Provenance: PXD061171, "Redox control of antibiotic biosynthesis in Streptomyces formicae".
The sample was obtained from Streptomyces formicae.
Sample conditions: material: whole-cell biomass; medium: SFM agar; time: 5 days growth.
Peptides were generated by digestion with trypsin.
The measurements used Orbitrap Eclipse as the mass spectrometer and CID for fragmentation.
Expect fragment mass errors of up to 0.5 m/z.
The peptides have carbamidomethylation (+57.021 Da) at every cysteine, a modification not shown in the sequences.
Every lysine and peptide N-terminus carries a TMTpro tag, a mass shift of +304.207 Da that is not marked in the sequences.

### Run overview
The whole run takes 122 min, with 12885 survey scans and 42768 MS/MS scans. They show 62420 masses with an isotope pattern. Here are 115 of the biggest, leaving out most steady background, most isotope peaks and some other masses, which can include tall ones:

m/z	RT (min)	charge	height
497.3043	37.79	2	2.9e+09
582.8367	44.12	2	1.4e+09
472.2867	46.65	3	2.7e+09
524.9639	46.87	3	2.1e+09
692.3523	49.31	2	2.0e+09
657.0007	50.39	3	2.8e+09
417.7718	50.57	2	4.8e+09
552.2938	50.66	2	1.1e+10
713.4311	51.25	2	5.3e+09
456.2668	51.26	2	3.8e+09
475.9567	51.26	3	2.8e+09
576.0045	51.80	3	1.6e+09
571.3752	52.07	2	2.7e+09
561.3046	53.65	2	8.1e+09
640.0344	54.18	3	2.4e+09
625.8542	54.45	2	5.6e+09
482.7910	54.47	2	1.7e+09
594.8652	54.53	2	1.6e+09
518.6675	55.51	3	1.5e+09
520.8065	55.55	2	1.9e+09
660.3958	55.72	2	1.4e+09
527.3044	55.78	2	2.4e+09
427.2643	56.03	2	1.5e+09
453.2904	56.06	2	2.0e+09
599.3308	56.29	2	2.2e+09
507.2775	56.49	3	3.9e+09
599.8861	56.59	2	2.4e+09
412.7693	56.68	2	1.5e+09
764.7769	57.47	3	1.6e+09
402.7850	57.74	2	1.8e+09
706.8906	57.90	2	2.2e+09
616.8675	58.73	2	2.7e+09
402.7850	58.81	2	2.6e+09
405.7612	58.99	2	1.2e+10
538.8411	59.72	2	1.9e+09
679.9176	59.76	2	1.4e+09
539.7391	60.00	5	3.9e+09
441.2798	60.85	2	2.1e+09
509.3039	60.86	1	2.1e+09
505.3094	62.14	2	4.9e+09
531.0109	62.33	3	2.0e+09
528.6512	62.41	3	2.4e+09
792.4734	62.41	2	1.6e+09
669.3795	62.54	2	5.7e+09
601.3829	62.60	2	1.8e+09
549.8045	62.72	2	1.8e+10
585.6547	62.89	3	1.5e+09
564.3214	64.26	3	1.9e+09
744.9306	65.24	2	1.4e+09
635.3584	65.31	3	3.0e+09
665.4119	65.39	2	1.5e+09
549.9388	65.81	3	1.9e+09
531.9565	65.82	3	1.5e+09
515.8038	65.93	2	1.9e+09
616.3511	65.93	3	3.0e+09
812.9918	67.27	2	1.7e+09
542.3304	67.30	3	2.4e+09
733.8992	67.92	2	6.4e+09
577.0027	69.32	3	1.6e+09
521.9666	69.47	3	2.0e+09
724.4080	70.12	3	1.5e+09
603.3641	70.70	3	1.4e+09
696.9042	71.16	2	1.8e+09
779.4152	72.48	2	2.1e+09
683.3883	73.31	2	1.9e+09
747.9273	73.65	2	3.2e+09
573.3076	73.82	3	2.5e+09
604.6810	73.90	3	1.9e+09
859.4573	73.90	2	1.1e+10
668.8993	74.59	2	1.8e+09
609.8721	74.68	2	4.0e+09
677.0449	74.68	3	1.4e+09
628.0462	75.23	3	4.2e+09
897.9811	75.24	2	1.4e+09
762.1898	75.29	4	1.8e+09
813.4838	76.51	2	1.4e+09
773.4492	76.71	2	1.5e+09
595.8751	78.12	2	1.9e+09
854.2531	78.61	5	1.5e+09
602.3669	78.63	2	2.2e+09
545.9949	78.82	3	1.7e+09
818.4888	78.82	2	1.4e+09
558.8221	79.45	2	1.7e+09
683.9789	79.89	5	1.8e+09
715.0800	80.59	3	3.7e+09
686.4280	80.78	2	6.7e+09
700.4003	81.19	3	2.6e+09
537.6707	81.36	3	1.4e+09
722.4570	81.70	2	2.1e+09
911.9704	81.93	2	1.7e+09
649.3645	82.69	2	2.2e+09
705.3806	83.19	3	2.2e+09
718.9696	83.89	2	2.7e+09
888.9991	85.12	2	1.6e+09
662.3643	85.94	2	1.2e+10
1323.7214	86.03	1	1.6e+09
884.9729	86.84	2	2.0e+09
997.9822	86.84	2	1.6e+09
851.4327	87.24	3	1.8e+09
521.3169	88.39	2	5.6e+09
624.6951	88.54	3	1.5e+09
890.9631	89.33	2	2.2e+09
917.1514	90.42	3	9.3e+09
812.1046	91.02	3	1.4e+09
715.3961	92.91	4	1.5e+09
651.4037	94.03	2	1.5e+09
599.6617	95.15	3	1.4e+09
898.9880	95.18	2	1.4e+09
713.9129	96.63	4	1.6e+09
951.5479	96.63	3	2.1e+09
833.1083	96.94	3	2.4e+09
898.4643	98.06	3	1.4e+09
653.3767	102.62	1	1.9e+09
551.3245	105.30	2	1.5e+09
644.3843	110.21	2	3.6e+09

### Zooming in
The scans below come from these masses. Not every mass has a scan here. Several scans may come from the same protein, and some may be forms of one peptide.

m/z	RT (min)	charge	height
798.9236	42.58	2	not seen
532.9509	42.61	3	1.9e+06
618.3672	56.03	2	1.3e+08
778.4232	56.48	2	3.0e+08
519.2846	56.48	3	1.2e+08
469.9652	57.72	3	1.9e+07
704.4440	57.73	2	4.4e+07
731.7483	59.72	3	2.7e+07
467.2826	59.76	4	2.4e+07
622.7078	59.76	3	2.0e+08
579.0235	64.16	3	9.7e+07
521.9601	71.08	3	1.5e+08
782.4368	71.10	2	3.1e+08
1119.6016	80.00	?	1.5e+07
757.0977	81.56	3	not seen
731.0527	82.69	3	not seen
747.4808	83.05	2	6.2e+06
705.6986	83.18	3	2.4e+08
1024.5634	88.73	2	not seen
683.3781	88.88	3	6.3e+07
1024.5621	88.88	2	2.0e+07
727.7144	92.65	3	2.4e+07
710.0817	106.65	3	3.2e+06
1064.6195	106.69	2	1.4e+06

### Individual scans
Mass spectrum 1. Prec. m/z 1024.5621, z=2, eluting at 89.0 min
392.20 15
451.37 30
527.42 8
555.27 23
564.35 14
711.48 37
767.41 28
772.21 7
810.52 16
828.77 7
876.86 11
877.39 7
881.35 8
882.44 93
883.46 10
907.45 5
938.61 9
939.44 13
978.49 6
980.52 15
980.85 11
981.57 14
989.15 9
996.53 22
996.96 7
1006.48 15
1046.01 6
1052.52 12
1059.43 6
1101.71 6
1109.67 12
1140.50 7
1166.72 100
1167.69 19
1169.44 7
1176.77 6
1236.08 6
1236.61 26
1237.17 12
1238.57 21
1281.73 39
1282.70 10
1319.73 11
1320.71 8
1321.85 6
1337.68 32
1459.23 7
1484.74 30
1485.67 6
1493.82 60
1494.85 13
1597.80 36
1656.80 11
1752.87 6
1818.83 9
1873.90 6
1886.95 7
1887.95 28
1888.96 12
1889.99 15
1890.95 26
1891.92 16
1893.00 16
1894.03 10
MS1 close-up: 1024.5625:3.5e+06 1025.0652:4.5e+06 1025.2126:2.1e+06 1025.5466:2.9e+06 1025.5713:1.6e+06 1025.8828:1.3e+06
Proposed peptide: SYPDDGLGEVFLK
Certainty: confident
Could also be: -
Interpreted peaks: 392.20 (b1), 451.37 (y1), 527.42 (a2), 555.27 (b2), 564.35 (y2), 711.48 (y3), 767.41 (b4), 810.52 (y4), 882.44 (b5), 883.46 (b5 13C), 939.44 (b6), 978.49 (y6-H2O), 996.53 (y6), 1052.52 (b7), 1109.67 (y7), 1166.72 (y8), 1167.69 (y8 13C), 1238.57 (b9), 1281.73 (y9), 1282.70 (y9 13C), 1319.73 (b10-H2O), 1320.71 (b10-H2O 13C), 1337.68 (b10), 1484.74 (b11), 1485.67 (b11 13C), 1493.82 (y11), 1494.85 (y11 13C), 1597.80 (b12), 1656.80 (y12)

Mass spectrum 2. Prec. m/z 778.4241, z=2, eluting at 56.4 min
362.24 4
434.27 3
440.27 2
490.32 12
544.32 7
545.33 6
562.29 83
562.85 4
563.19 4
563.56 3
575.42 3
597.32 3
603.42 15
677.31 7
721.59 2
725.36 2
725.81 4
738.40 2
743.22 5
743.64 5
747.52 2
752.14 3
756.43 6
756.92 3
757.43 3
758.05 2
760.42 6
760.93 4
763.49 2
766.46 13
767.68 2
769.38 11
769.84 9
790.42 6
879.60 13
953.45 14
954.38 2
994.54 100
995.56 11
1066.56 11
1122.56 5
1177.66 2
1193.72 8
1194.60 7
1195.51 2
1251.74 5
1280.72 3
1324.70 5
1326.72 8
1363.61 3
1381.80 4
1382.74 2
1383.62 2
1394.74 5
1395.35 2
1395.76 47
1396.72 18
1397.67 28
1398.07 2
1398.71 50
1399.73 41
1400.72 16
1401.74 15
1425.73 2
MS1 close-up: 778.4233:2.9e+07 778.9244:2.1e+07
Proposed peptide: GQIYLDQASTR
Certainty: confident
Could also be: -
Interpreted peaks: 362.24 (b1), 434.27 (y4), 490.32 (b2), 544.32 (y5-H2O), 562.29 (y5), 575.42 (a3), 603.42 (b3), 677.31 (y6), 766.46 (b4), 769.38 (prec-H2O^2), 790.42 (y7), 879.60 (b5), 953.45 (y8), 954.38 (y8 13C), 994.54 (b6), 995.56 (b6 13C), 1066.56 (y9), 1122.56 (b7), 1177.66 (y10-NH3), 1193.72 (b8), 1280.72 (b9), 1381.80 (b10), 1382.74 (b10 13C)

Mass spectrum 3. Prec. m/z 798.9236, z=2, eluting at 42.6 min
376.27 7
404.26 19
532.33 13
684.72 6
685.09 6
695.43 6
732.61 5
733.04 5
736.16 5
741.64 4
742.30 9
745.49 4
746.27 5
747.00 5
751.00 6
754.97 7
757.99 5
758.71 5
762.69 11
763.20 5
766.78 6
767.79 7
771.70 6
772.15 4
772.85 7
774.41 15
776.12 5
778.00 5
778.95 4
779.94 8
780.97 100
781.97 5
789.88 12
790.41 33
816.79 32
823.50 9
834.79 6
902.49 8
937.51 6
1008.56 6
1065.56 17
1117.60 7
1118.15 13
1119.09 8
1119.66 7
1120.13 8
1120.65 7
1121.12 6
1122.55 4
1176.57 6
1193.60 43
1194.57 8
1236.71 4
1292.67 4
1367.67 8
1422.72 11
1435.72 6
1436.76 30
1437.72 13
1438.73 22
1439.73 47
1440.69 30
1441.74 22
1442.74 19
Proposed peptide: VQYQNANNSVR
Certainty: confident
Could also be: -
Interpreted peaks: 376.27 (a1), 404.26 (b1), 532.33 (b2), 695.43 (b3), 774.41 (y7), 790.41 (prec-H2O^2), 823.50 (b4), 902.49 (y8), 937.51 (b5), 1008.56 (b6), 1065.56 (y9), 1122.55 (b7), 1176.57 (y10-NH3), 1193.60 (y10), 1194.57 (y10 13C), 1236.71 (b8), 1422.72 (b10)

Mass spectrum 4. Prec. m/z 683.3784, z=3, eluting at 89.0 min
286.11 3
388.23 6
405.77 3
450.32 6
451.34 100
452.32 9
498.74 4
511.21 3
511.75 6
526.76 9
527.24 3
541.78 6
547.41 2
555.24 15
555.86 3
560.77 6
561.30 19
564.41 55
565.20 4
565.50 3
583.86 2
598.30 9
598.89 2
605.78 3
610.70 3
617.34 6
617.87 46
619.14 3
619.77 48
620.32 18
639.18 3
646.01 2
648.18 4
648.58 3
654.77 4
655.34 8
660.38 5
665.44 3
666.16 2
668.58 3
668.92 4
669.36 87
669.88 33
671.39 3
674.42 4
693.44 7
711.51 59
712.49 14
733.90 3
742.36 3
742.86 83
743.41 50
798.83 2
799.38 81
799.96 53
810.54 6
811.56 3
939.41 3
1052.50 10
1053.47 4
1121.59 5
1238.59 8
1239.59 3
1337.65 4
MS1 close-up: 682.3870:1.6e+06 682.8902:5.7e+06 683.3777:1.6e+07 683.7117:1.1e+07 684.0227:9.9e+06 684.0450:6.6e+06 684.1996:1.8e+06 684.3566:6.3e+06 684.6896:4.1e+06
Same neutral mass as scan 1, at another charge and at about the same time. The peaks in common include that scan's b6, b7, b9, b10, y1, y2, y3 and y4.
Proposed peptide: SYPDDGLGEVFLK
Certainty: confident
Could also be: -
Interpreted peaks: 405.77 (y4^2), 451.34 (y1), 452.32 (y1 13C), 498.74 (y6^2), 526.76 (b7^2), 547.41 (y2-NH3), 555.24 (b2 or b8^2), 564.41 (y2), 583.86 (y8^2), 619.77 (b9^2), 660.38 (b10-H2O^2), 669.36 (b10^2), 693.44 (y3-H2O), 711.51 (y3), 712.49 (y3 13C), 733.90 (b11-H2O^2), 742.86 (b11^2), 799.38 (b12^2), 810.54 (y4), 811.56 (y4 13C), 939.41 (b6), 1052.50 (b7), 1053.47 (b7 13C), 1238.59 (b9), 1239.59 (b9 13C), 1337.65 (b10)

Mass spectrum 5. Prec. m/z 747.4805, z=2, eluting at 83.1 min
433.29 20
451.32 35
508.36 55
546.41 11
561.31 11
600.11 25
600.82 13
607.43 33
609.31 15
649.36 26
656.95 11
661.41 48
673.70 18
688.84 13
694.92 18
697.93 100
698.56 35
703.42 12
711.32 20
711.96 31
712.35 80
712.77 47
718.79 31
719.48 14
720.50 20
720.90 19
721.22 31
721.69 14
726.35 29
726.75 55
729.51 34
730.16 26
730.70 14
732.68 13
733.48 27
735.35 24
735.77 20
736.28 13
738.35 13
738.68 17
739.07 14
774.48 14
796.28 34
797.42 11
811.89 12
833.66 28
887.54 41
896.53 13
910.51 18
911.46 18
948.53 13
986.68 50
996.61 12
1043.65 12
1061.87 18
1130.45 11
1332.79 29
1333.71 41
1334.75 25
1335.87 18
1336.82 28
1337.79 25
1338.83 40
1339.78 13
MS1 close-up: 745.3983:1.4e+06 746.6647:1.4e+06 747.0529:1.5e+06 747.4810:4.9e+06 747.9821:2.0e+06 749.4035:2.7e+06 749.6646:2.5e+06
Proposed peptide: QLDLLVGK
Certainty: confident
Could also be: -
Interpreted peaks: 433.29 (b1), 451.32 (y1), 508.36 (y2), 546.41 (b2), 607.43 (y3), 661.41 (b3), 720.50 (y4), 738.68 (prec-H2O^2), 774.48 (b4), 833.66 (y5), 887.54 (b5), 948.53 (y6), 986.68 (b6), 1043.65 (b7)

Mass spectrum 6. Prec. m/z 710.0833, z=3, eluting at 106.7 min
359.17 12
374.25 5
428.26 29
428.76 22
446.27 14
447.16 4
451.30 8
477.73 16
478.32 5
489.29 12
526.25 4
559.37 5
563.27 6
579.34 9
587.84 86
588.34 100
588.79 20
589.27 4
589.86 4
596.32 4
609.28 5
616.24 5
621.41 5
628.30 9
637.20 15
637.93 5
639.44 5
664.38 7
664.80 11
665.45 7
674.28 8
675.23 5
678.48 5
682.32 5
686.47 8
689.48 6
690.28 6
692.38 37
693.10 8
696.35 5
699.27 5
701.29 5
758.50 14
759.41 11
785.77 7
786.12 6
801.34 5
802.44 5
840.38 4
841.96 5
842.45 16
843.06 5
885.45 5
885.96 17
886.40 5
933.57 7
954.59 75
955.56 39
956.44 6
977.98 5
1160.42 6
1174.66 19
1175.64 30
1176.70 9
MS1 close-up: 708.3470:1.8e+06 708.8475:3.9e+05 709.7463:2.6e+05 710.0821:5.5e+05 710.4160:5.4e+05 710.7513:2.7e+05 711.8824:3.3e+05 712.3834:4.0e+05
Proposed peptide: LAPGDPVPYIIELSIAR
Certainty: confident
Could also be: -
Interpreted peaks: 359.17 (y3), 428.26 (y4-H2O or b6^2), 446.27 (y4), 447.16 (y4 13C), 477.73 (b7^2), 489.29 (b2), 526.25 (b8^2), 559.37 (y5), 588.34 (y10^2), 637.20 (y11^2), 664.80 (b10^2), 758.50 (b5), 842.45 (b13^2), 885.96 (b14^2), 954.59 (b7), 955.56 (b7 13C), 1174.66 (y10)

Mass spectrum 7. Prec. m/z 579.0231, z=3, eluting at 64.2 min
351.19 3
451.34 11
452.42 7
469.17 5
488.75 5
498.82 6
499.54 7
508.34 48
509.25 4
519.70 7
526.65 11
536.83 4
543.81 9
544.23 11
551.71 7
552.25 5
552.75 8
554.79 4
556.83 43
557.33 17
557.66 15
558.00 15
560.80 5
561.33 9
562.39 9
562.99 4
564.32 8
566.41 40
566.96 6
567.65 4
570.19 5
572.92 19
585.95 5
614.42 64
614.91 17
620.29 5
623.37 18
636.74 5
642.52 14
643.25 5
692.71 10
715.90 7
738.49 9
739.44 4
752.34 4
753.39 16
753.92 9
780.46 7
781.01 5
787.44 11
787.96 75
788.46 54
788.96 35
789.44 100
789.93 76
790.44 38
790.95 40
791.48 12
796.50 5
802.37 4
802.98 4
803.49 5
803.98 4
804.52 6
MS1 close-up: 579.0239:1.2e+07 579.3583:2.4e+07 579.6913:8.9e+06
Proposed peptide: FLKDDGK
Certainty: confident
Could also be: -
Interpreted peaks: 451.34 (y1), 508.34 (y2), 509.25 (y2 13C), 556.83 (b4^2), 614.42 (b5^2), 623.37 (y3), 642.52 (y6^2), 738.49 (y4), 739.44 (y4 13C)

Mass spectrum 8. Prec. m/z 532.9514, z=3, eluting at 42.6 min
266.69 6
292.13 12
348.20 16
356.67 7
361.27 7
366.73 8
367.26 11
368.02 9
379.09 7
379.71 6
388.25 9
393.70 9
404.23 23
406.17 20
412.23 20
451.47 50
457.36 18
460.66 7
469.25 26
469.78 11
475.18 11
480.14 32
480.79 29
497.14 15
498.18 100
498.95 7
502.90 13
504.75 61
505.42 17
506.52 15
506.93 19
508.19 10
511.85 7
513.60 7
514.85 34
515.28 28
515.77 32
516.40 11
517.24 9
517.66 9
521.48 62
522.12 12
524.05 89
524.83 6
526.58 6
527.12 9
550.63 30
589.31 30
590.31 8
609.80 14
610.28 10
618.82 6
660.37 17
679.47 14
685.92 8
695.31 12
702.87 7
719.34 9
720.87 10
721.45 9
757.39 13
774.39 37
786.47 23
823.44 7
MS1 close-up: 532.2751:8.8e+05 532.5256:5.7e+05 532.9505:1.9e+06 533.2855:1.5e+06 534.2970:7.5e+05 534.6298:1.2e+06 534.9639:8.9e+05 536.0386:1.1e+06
The same neutral mass as scan 3, in a different charge state and at about the same time. Shared peaks include that scan's b1, b3, b4 and y7.
Proposed peptide: VQYQNANNSVR
Certainty: confident
Could also be: -
Interpreted peaks: 361.27 (y3), 404.23 (b1), 451.47 (y8^2), 469.25 (b5^2), 475.18 (y4), 504.75 (b6^2), 515.28 (b2-NH3), 527.12 (prec-H2O^3), 589.31 (y5), 590.31 (y5 13C), 618.82 (b8^2), 660.37 (y6), 695.31 (b3), 702.87 (b10-H2O^2), 774.39 (y7), 823.44 (b4)

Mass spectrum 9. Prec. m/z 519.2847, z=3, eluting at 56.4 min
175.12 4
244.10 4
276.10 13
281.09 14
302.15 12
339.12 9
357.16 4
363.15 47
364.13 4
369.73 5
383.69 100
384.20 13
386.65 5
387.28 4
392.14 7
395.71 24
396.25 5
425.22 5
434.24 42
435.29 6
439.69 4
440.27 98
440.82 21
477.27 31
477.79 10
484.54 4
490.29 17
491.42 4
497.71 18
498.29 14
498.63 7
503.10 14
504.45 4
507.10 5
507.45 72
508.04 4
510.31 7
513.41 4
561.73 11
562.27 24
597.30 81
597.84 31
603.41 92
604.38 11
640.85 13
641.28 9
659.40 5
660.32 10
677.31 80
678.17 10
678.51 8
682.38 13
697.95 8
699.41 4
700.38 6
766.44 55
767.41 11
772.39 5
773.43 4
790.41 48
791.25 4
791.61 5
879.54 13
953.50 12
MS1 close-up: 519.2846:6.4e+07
The same neutral mass as scan 2, at another charge and at about the same time. The peaks in common include scan 2's b3, b4, b5, y4, y5, y6, y7 and y8.
Proposed peptide: GQIYLDQASTR
Certainty: confident
Could also be: -
Interpreted peaks: 175.12 (y1), 276.10 (y2), 302.15 (b3^2), 339.12 (y6^2), 363.15 (y3), 364.13 (y3 13C), 383.69 (b4^2), 386.65 (y7-H2O^2), 395.71 (y7^2), 434.24 (y4), 435.29 (y4 13C), 440.27 (b5^2), 477.27 (y8^2), 490.29 (b2), 491.42 (b2 13C), 497.71 (b6^2), 561.73 (b7^2), 562.27 (y5), 597.30 (b8^2), 603.41 (b3), 604.38 (b3 13C), 640.85 (b9^2), 660.32 (y6-NH3), 677.31 (y6), 678.17 (y6 13C), 682.38 (b10-H2O^2), 766.44 (b4), 767.41 (b4 13C), 772.39 (y7-H2O), 790.41 (y7), 791.25 (y7 13C), 879.54 (b5), 953.50 (y8)

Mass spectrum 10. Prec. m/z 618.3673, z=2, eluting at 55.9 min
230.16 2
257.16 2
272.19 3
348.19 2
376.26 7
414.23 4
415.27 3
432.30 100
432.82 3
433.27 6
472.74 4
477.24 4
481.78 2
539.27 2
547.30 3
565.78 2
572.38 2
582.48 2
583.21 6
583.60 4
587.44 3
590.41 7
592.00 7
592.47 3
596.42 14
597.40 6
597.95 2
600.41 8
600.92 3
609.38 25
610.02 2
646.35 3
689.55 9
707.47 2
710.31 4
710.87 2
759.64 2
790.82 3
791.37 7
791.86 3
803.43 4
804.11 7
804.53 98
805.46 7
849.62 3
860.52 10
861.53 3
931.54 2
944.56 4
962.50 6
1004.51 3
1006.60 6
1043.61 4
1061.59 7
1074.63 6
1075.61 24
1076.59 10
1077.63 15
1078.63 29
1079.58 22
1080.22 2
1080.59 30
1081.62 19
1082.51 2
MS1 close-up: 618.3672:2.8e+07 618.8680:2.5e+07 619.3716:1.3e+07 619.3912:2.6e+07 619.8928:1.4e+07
Proposed peptide: ATLVDGTVR
Certainty: confident
Could also be: -
Interpreted peaks: 348.19 (a1), 376.26 (b1), 414.23 (y4-H2O), 432.30 (y4), 477.24 (b2), 547.30 (y5), 572.38 (b3-H2O), 590.41 (b3), 609.38 (prec-H2O^2), 646.35 (y6), 689.55 (b4), 804.53 (b5), 805.46 (b5 13C), 860.52 (y8), 861.53 (b6), 944.56 (b7-H2O), 962.50 (b7), 1043.61 (b8-H2O), 1061.59 (b8)

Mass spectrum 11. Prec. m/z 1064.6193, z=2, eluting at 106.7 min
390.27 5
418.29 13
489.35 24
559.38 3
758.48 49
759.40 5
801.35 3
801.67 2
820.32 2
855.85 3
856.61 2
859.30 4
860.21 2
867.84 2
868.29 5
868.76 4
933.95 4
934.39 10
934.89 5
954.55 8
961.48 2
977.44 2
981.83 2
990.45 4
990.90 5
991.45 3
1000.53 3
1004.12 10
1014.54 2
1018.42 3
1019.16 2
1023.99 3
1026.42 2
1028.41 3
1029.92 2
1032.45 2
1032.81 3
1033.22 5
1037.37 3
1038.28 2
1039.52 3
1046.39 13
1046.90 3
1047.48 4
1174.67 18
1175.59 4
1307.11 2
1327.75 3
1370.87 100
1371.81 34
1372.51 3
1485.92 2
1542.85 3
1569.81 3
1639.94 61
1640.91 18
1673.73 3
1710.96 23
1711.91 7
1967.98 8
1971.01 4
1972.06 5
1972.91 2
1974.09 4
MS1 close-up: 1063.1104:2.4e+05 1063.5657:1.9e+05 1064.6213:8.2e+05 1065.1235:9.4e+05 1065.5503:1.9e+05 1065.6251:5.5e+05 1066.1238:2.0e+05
The same neutral mass as scan 6, in a different charge state and at about the same time. The peaks in common include that scan's b2, b5, b7, y5 and y10.
Proposed peptide: LAPGDPVPYIIELSIAR
Certainty: confident
Could also be: -
Interpreted peaks: 390.27 (a1), 418.29 (b1), 489.35 (b2), 559.38 (y5), 758.48 (b5), 759.40 (b5 13C), 801.35 (y7), 954.55 (b7), 1174.67 (y10), 1175.59 (y10 13C), 1327.75 (b10), 1370.87 (y12), 1371.81 (y12 13C), 1485.92 (y13), 1542.85 (y14), 1569.81 (b12), 1639.94 (y15), 1640.91 (y15 13C), 1710.96 (y16), 1711.91 (y16 13C)

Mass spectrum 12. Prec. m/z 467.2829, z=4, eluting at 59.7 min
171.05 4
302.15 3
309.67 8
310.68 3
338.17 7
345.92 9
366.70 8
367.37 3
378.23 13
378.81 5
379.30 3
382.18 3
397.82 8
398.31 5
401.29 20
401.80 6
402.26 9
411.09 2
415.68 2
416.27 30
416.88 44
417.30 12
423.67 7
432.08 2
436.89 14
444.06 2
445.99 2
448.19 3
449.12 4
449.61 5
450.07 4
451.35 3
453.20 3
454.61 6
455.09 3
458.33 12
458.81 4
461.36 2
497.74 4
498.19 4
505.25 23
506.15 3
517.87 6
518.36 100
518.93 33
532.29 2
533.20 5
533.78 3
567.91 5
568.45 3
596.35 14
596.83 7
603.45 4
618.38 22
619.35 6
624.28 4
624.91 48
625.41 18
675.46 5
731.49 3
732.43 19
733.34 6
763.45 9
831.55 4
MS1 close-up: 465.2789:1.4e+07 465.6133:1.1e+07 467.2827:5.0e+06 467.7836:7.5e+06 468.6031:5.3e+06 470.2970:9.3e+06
Proposed peptide: EALGGVYAPKPR
Certainty: confident
Could also be: -
Interpreted peaks: 345.92 (y6^3), 401.29 (y4^2), 416.27 (b6^2), 436.89 (y5^2), 505.25 (b2), 506.15 (b2 13C), 518.36 (y6^2), 567.91 (y7^2), 596.35 (y8^2), 618.38 (b3), 619.35 (b3 13C), 624.91 (y9^2), 675.46 (b4), 732.43 (b5), 733.34 (b5 13C), 831.55 (b6)

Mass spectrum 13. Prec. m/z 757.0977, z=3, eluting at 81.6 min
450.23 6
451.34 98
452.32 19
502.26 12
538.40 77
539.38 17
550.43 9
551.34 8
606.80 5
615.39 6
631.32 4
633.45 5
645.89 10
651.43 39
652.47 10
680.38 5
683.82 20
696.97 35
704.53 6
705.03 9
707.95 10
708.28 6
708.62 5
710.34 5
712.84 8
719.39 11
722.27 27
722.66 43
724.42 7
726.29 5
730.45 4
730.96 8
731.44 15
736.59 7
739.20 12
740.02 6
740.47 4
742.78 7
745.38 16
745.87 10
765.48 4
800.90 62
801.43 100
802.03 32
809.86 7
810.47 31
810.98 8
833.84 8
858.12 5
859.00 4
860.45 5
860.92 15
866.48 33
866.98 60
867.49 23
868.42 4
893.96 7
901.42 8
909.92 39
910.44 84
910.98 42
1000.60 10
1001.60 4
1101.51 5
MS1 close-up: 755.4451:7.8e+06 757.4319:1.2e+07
Proposed peptide: LSDVPAITEESTALSK
Certainty: confident
Could also be: -
Interpreted peaks: 451.34 (y1), 452.32 (y1 13C), 538.40 (y2), 539.38 (y2 13C), 633.45 (y3-H2O), 651.43 (y3), 652.47 (y3 13C), 680.38 (b10^2), 704.53 (y4-H2O), 719.39 (b4), 722.66 (y4), 800.90 (b13-H2O^2), 866.48 (b14^2), 909.92 (b15^2), 910.44 (y6), 1000.60 (b7), 1001.60 (b7 13C), 1101.51 (b8)

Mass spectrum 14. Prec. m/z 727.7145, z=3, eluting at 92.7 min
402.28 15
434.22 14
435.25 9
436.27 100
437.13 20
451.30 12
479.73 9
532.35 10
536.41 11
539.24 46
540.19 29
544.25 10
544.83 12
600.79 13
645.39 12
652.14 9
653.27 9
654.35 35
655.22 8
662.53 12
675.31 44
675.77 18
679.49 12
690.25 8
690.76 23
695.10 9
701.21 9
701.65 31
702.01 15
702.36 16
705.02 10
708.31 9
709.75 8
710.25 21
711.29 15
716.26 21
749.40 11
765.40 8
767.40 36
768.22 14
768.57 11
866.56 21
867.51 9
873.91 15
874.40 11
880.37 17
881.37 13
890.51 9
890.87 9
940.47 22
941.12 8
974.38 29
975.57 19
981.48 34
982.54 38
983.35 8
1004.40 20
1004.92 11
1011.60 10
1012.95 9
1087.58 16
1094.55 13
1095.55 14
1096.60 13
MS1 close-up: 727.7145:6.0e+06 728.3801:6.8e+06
Proposed peptide: MPGPDGDLLDVLDHVQR
Certainty: confident
Could also be: -
Interpreted peaks: 402.28 (y3), 436.27 (b1), 437.13 (b1 13C), 539.24 (y4), 544.25 (b8^2), 600.79 (b9^2), 654.35 (y5), 655.22 (y5 13C), 749.40 (y6-H2O), 767.40 (y6), 768.22 (y6 13C), 866.56 (y7), 867.51 (y7 13C), 873.91 (y16^2), 890.51 (b14^2), 974.38 (b7), 975.57 (b7 13C), 981.48 (y8), 1087.58 (b8), 1094.55 (y9)

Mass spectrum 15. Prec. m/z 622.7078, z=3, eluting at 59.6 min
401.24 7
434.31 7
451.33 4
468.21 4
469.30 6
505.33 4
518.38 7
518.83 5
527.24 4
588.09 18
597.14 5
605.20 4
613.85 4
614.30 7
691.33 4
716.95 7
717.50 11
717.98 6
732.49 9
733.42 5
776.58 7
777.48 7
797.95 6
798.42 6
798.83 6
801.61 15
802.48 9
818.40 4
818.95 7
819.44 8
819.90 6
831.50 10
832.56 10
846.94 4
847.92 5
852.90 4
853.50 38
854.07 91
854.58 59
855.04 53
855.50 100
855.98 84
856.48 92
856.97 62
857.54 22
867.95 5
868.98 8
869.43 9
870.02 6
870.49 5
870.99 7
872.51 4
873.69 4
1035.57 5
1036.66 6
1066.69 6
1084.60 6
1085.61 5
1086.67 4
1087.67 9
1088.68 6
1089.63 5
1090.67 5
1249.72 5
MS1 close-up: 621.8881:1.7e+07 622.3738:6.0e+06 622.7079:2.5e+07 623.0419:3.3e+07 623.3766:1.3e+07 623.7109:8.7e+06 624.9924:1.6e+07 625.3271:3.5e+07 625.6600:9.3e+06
Same neutral mass as scan 12, at another charge and at about the same time. The peaks in common include scan 12's b2, b5, b6 and y6^2.
Proposed peptide: EALGGVYAPKPR
Certainty: confident
Could also be: -
Interpreted peaks: 434.31 (b1), 505.33 (b2), 518.38 (y6^2), 588.09 (y8-NH3^2), 716.95 (y11^2), 732.49 (b5), 733.42 (b5 13C), 801.61 (y4), 802.48 (y4 13C), 831.50 (b6), 854.58 (y5-H2O), 855.50 (y5-NH3), 872.51 (y5), 1035.57 (y6)

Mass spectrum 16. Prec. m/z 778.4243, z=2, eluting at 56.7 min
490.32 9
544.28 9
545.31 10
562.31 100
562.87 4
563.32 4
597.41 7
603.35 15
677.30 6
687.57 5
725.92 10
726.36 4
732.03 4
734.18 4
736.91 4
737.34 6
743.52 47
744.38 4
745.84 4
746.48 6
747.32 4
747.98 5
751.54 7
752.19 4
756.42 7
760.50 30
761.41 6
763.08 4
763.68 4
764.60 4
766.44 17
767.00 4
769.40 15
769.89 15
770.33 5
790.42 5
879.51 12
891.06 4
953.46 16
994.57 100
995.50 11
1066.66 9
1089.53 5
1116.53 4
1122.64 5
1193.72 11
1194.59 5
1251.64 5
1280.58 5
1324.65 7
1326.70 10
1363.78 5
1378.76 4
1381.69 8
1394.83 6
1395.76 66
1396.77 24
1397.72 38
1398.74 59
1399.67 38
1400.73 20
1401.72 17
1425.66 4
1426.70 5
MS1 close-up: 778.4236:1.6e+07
Same precursor as scan 2 and at about the same time. The peaks in common include scan 2's b8, b9, b10, y5, y6, y7, y8 and y9.
Proposed peptide: GQIYLDQASTR
Certainty: confident
Could also be: -
Interpreted peaks: 490.32 (b2), 544.28 (y5-H2O), 545.31 (y5-NH3), 562.31 (y5), 603.35 (b3), 677.30 (y6), 766.44 (b4), 769.40 (prec-H2O^2), 790.42 (y7), 879.51 (b5), 953.46 (y8), 994.57 (b6), 995.50 (b6 13C), 1066.66 (y9), 1122.64 (b7), 1193.72 (b8), 1280.58 (b9), 1363.78 (b10-H2O), 1381.69 (b10)

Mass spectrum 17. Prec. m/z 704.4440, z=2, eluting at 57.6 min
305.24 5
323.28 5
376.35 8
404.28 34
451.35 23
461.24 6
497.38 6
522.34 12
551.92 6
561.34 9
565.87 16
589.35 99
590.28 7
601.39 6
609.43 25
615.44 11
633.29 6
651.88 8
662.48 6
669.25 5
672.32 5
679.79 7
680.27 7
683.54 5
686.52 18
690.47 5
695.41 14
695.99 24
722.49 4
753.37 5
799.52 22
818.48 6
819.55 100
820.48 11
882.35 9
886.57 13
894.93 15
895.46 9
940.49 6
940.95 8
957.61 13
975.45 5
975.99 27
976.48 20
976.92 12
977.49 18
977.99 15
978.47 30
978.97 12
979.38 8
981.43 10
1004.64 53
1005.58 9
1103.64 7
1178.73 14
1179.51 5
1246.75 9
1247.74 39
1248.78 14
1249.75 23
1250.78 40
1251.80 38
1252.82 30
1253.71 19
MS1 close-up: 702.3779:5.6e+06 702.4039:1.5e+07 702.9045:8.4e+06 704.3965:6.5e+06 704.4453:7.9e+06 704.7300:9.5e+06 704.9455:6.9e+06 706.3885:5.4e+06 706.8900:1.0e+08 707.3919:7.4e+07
Proposed peptide: VGQPLSAK
Certainty: confident
Could also be: -
Interpreted peaks: 376.35 (a1), 404.28 (b1), 451.35 (y1), 461.24 (b2), 522.34 (y2), 561.34 (a3), 589.35 (b3), 590.28 (b3 13C), 609.43 (y3), 686.52 (b4), 695.41 (prec-H2O^2), 722.49 (y4), 799.52 (b5), 819.55 (y5), 820.48 (y5 13C), 886.57 (b6), 940.49 (b7-NH3), 957.61 (b7), 1004.64 (y7), 1005.58 (y7 13C)

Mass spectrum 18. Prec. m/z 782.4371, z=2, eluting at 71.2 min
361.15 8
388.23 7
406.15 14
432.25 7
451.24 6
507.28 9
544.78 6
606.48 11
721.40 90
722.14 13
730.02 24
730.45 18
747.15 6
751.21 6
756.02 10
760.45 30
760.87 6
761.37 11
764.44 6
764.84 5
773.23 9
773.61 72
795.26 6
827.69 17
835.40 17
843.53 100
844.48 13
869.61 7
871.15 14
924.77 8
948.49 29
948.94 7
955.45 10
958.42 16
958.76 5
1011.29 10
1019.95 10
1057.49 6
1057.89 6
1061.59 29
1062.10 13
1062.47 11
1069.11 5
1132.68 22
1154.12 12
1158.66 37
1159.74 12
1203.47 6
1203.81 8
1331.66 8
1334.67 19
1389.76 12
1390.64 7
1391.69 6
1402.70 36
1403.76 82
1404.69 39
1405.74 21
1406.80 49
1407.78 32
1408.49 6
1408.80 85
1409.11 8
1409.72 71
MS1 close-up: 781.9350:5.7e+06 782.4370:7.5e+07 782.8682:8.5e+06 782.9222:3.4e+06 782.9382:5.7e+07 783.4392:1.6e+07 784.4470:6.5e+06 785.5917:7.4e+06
Proposed peptide: TTVDNLLAAGER
Certainty: confident
Could also be: -
Interpreted peaks: 361.15 (y3), 406.15 (b1), 432.25 (y4), 507.28 (b2), 606.48 (b3), 721.40 (b4), 773.61 (prec-H2O^2), 835.40 (b5), 843.53 (y8), 844.48 (y8 13C), 948.49 (b6), 958.42 (y9), 1057.49 (y10), 1061.59 (b7), 1132.68 (b8), 1158.66 (y11), 1159.74 (y11 13C), 1203.81 (b9), 1389.76 (b11), 1390.64 (b11 13C)

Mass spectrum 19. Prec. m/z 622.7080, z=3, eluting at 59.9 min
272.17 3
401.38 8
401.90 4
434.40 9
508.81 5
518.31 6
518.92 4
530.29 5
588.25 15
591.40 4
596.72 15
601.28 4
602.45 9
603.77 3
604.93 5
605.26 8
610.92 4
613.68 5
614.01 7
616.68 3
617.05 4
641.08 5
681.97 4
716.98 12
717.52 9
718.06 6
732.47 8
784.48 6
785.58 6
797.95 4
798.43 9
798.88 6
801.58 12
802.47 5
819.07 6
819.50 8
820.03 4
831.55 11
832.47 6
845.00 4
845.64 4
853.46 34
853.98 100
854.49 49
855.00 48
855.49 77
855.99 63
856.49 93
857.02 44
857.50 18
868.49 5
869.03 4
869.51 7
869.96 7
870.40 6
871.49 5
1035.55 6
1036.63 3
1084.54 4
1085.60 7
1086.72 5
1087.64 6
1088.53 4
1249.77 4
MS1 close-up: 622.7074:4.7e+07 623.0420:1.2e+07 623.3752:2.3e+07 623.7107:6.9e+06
The same neutral mass as scan 12, at another charge and at about the same time. Recurring here: that scan's b5, b6, y4^2, y6^2 and y8^2.
Proposed peptide: EALGGVYAPKPR
Certainty: confident
Could also be: -
Interpreted peaks: 272.17 (y2), 401.38 (y4^2), 434.40 (b1), 518.31 (y6^2), 596.72 (y8^2), 716.98 (y11^2), 732.47 (b5), 798.43 (b10^2), 801.58 (y4), 802.47 (y4 13C), 831.55 (b6), 832.47 (b6 13C), 854.49 (y5-H2O), 855.49 (y5-NH3), 1035.55 (y6), 1036.63 (y6 13C)

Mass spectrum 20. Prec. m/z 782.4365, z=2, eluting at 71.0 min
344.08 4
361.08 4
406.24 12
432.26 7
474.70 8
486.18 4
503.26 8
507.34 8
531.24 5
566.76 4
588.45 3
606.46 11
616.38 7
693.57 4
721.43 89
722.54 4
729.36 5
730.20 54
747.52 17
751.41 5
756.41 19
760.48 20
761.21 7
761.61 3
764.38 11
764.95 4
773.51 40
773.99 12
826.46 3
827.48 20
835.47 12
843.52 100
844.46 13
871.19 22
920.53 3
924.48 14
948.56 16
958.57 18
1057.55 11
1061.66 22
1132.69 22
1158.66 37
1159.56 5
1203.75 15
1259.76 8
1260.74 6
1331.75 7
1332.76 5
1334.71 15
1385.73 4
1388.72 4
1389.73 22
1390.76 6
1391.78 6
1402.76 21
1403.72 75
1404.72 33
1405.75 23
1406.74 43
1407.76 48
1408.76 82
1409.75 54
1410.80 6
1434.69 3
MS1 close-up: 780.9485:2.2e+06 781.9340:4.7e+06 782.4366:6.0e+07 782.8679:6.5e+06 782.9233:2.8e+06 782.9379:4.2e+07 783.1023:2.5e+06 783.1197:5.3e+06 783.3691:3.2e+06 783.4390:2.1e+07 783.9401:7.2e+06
Same precursor as scan 18 and at about the same time. Shared peaks include scan 18's b9, b11, y3, y4, y8, y9, y10 and y11.
Proposed peptide: TTVDNLLAAGER
Certainty: confident
Could also be: -
Interpreted peaks: 361.08 (y3), 406.24 (b1), 432.26 (y4), 486.18 (y5-NH3), 503.26 (y5), 507.34 (b2), 588.45 (b3-H2O), 606.46 (b3), 616.38 (y6), 693.57 (a4), 721.43 (b4), 722.54 (b4 13C), 729.36 (y7), 773.51 (prec-H2O^2), 826.46 (y8-NH3), 835.47 (b5), 843.52 (y8), 844.46 (y8 13C), 920.53 (a6), 948.56 (b6), 958.57 (y9), 1057.55 (y10), 1061.66 (b7), 1132.69 (b8), 1158.66 (y11), 1159.56 (y11 13C), 1203.75 (b9), 1260.74 (b10), 1389.73 (b11), 1390.76 (b11 13C)

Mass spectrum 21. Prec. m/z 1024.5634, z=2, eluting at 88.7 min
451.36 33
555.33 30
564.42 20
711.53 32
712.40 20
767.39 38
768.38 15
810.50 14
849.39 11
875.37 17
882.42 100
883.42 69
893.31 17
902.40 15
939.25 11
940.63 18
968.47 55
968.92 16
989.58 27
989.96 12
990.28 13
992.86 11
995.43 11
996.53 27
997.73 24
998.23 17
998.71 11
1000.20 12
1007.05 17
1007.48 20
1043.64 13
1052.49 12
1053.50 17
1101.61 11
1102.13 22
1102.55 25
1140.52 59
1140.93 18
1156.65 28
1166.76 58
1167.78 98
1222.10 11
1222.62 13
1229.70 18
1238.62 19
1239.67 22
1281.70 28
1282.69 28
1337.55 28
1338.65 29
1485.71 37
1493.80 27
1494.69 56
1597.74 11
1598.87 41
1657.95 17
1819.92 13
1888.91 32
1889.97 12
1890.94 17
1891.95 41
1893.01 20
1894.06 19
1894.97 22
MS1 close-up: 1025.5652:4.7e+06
Same neutral mass as scan 4, at another charge and at about the same time. The peaks in common include scan 4's b7, b9, b10, y1, y2, y3 and y4.
Proposed peptide: SYPDDGLGEVFLK
Certainty: probable
Could also be: -
Interpreted peaks: 451.36 (y1), 555.33 (b2), 564.42 (y2), 711.53 (y3), 767.39 (b4), 768.38 (b4 13C), 810.50 (y4), 882.42 (b5), 883.42 (b5 13C), 996.53 (y6), 1052.49 (b7), 1166.76 (y8), 1238.62 (b9), 1281.70 (y9), 1337.55 (b10), 1338.65 (b10 13C), 1493.80 (y11), 1597.74 (b12)

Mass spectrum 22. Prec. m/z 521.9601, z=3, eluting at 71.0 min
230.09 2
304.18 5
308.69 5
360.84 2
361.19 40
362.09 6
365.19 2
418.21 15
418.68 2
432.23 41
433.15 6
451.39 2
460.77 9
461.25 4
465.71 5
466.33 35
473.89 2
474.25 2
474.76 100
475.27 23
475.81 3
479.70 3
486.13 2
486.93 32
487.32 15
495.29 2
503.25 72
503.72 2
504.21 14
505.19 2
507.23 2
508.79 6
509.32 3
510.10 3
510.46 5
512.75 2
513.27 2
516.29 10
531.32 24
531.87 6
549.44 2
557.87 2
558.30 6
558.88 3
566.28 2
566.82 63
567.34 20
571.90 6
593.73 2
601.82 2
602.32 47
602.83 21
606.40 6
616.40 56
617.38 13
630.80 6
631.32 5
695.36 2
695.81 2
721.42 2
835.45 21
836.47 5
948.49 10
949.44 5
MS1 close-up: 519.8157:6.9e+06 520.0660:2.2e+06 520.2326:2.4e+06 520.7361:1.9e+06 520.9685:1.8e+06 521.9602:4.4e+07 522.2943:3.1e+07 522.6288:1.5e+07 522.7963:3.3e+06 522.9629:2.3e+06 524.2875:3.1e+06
Same neutral mass as scan 20, at another charge and at about the same time. Shared peaks include that scan's b3, b4, b5, b6, y3, y4, y5 and y6.
Proposed peptide: TTVDNLLAAGER
Certainty: confident
Could also be: -
Interpreted peaks: 304.18 (y2), 308.69 (y6^2), 361.19 (y3), 362.09 (y3 13C), 418.21 (b5^2), 432.23 (y4), 433.15 (y4 13C), 474.76 (b6^2), 479.70 (y9^2), 503.25 (y5), 507.23 (b2), 516.29 (prec-H2O^3), 531.32 (b7^2), 566.82 (b8^2), 602.32 (b9^2), 606.40 (b3), 616.40 (y6), 617.38 (y6 13C), 695.36 (b11^2), 721.42 (b4), 835.45 (b5), 836.47 (b5 13C), 948.49 (b6), 949.44 (b6 13C)

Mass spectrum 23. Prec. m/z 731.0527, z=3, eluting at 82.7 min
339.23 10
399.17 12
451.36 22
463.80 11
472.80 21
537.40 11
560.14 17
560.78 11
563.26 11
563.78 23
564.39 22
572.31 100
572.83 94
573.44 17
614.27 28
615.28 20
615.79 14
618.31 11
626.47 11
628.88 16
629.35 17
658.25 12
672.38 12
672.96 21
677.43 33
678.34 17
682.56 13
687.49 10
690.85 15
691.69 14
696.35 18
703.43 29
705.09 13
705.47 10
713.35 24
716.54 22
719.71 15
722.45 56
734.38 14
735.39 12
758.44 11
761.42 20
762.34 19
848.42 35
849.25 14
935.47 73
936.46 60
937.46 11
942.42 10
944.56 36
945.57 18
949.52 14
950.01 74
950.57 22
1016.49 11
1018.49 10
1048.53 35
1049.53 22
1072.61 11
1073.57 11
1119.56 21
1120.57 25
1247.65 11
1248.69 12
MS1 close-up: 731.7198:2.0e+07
Proposed peptide: DGSLGPIQALSSFSQSHR
Certainty: confident
Could also be: -
Interpreted peaks: 399.17 (y3), 564.39 (b3), 572.31 (b9^2), 614.27 (y5), 629.35 (b10^2), 677.43 (b4), 678.34 (b4 13C), 734.38 (b5), 761.42 (y6), 848.42 (y7), 849.25 (y7 13C), 935.47 (y8), 944.56 (b7), 945.57 (b7 13C), 1048.53 (y9), 1049.53 (y9 13C), 1072.61 (b8), 1119.56 (y10), 1247.65 (y11)

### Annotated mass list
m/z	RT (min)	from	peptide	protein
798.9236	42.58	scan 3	VQYQNANNSVR	Vitamin B12-dependent ribonucleotide reductase (A0A291QGW1)
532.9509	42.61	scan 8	VQYQNANNSVR	Vitamin B12-dependent ribonucleotide reductase (A0A291QGW1)
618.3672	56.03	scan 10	ATLVDGTVR	ilvD
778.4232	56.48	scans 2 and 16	GQIYLDQASTR	DUF5667 domain-containing protein (A0A291QDM1)
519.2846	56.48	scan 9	GQIYLDQASTR	DUF5667 domain-containing protein (A0A291QDM1)
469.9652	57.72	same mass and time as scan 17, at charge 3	VGQPLSAK	Vitamin B12-dependent ribonucleotide reductase (A0A291QGW1)
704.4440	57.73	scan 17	VGQPLSAK	Vitamin B12-dependent ribonucleotide reductase (A0A291QGW1)
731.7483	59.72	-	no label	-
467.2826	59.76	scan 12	EALGGVYAPKPR	ilvD
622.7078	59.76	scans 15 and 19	EALGGVYAPKPR	ilvD
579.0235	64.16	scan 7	FLKDDGK	Vitamin B12-dependent ribonucleotide reductase (A0A291QGW1)
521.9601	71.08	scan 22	TTVDNLLAAGER	Putative secreted protein (A0A291Q1S5)
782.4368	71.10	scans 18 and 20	TTVDNLLAAGER	Putative secreted protein (A0A291Q1S5)
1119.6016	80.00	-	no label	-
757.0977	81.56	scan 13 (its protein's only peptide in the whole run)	LSDVPAITEESTALSK	DNA-3-methyladenine glycosylase (A0A291QFH0) (rests on one peptide)
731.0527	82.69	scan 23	DGSLGPIQALSSFSQSHR	DUF5667 domain-containing protein (A0A291QDM1)
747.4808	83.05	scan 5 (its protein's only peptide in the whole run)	QLDLLVGK	Beta-lactamase-related domain-containing protein (A0A291Q2D5) (rests on one peptide)
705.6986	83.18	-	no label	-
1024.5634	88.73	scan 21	SYPDDGLGEVFLK	Vitamin B12-dependent ribonucleotide reductase (A0A291QGW1)
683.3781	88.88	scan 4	SYPDDGLGEVFLK	Vitamin B12-dependent ribonucleotide reductase (A0A291QGW1)
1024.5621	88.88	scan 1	SYPDDGLGEVFLK	Vitamin B12-dependent ribonucleotide reductase (A0A291QGW1)
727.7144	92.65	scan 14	MPGPDGDLLDVLDHVQR	Putative membrane protein (A0A291QES8)
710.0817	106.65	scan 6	LAPGDPVPYIIELSIAR	Putative membrane protein (A0A291QES8)
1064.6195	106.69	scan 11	LAPGDPVPYIIELSIAR	Putative membrane protein (A0A291QES8)

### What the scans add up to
- Scans 1, 3, 4, 7, 8, 17 and 21: 4 peptides of Vitamin B12-dependent ribonucleotide reductase (KY5_5933, A0A291QGW1). These scans cover residues 282-292, 387-393, 703-710 and 768-780 of its 963 residues.
- Scans 2, 9, 16 and 23: 2 peptides of DUF5667 domain-containing protein (KY5_4535c, A0A291QDM1). These scans cover residues 171-181 and 230-247 of its 406 residues.
- Scans 6, 11 and 14: 2 peptides of Putative membrane protein (KY5_5094c, A0A291QES8). These scans cover residues 56-72 and 177-193 of its 372 residues.
- Scans 10, 12, 15 and 19: 2 peptides of Dihydroxy-acid dehydratase (ilvD, A0A291QDH3). These scans cover residues 154-162 and 576-587 of its 617 residues.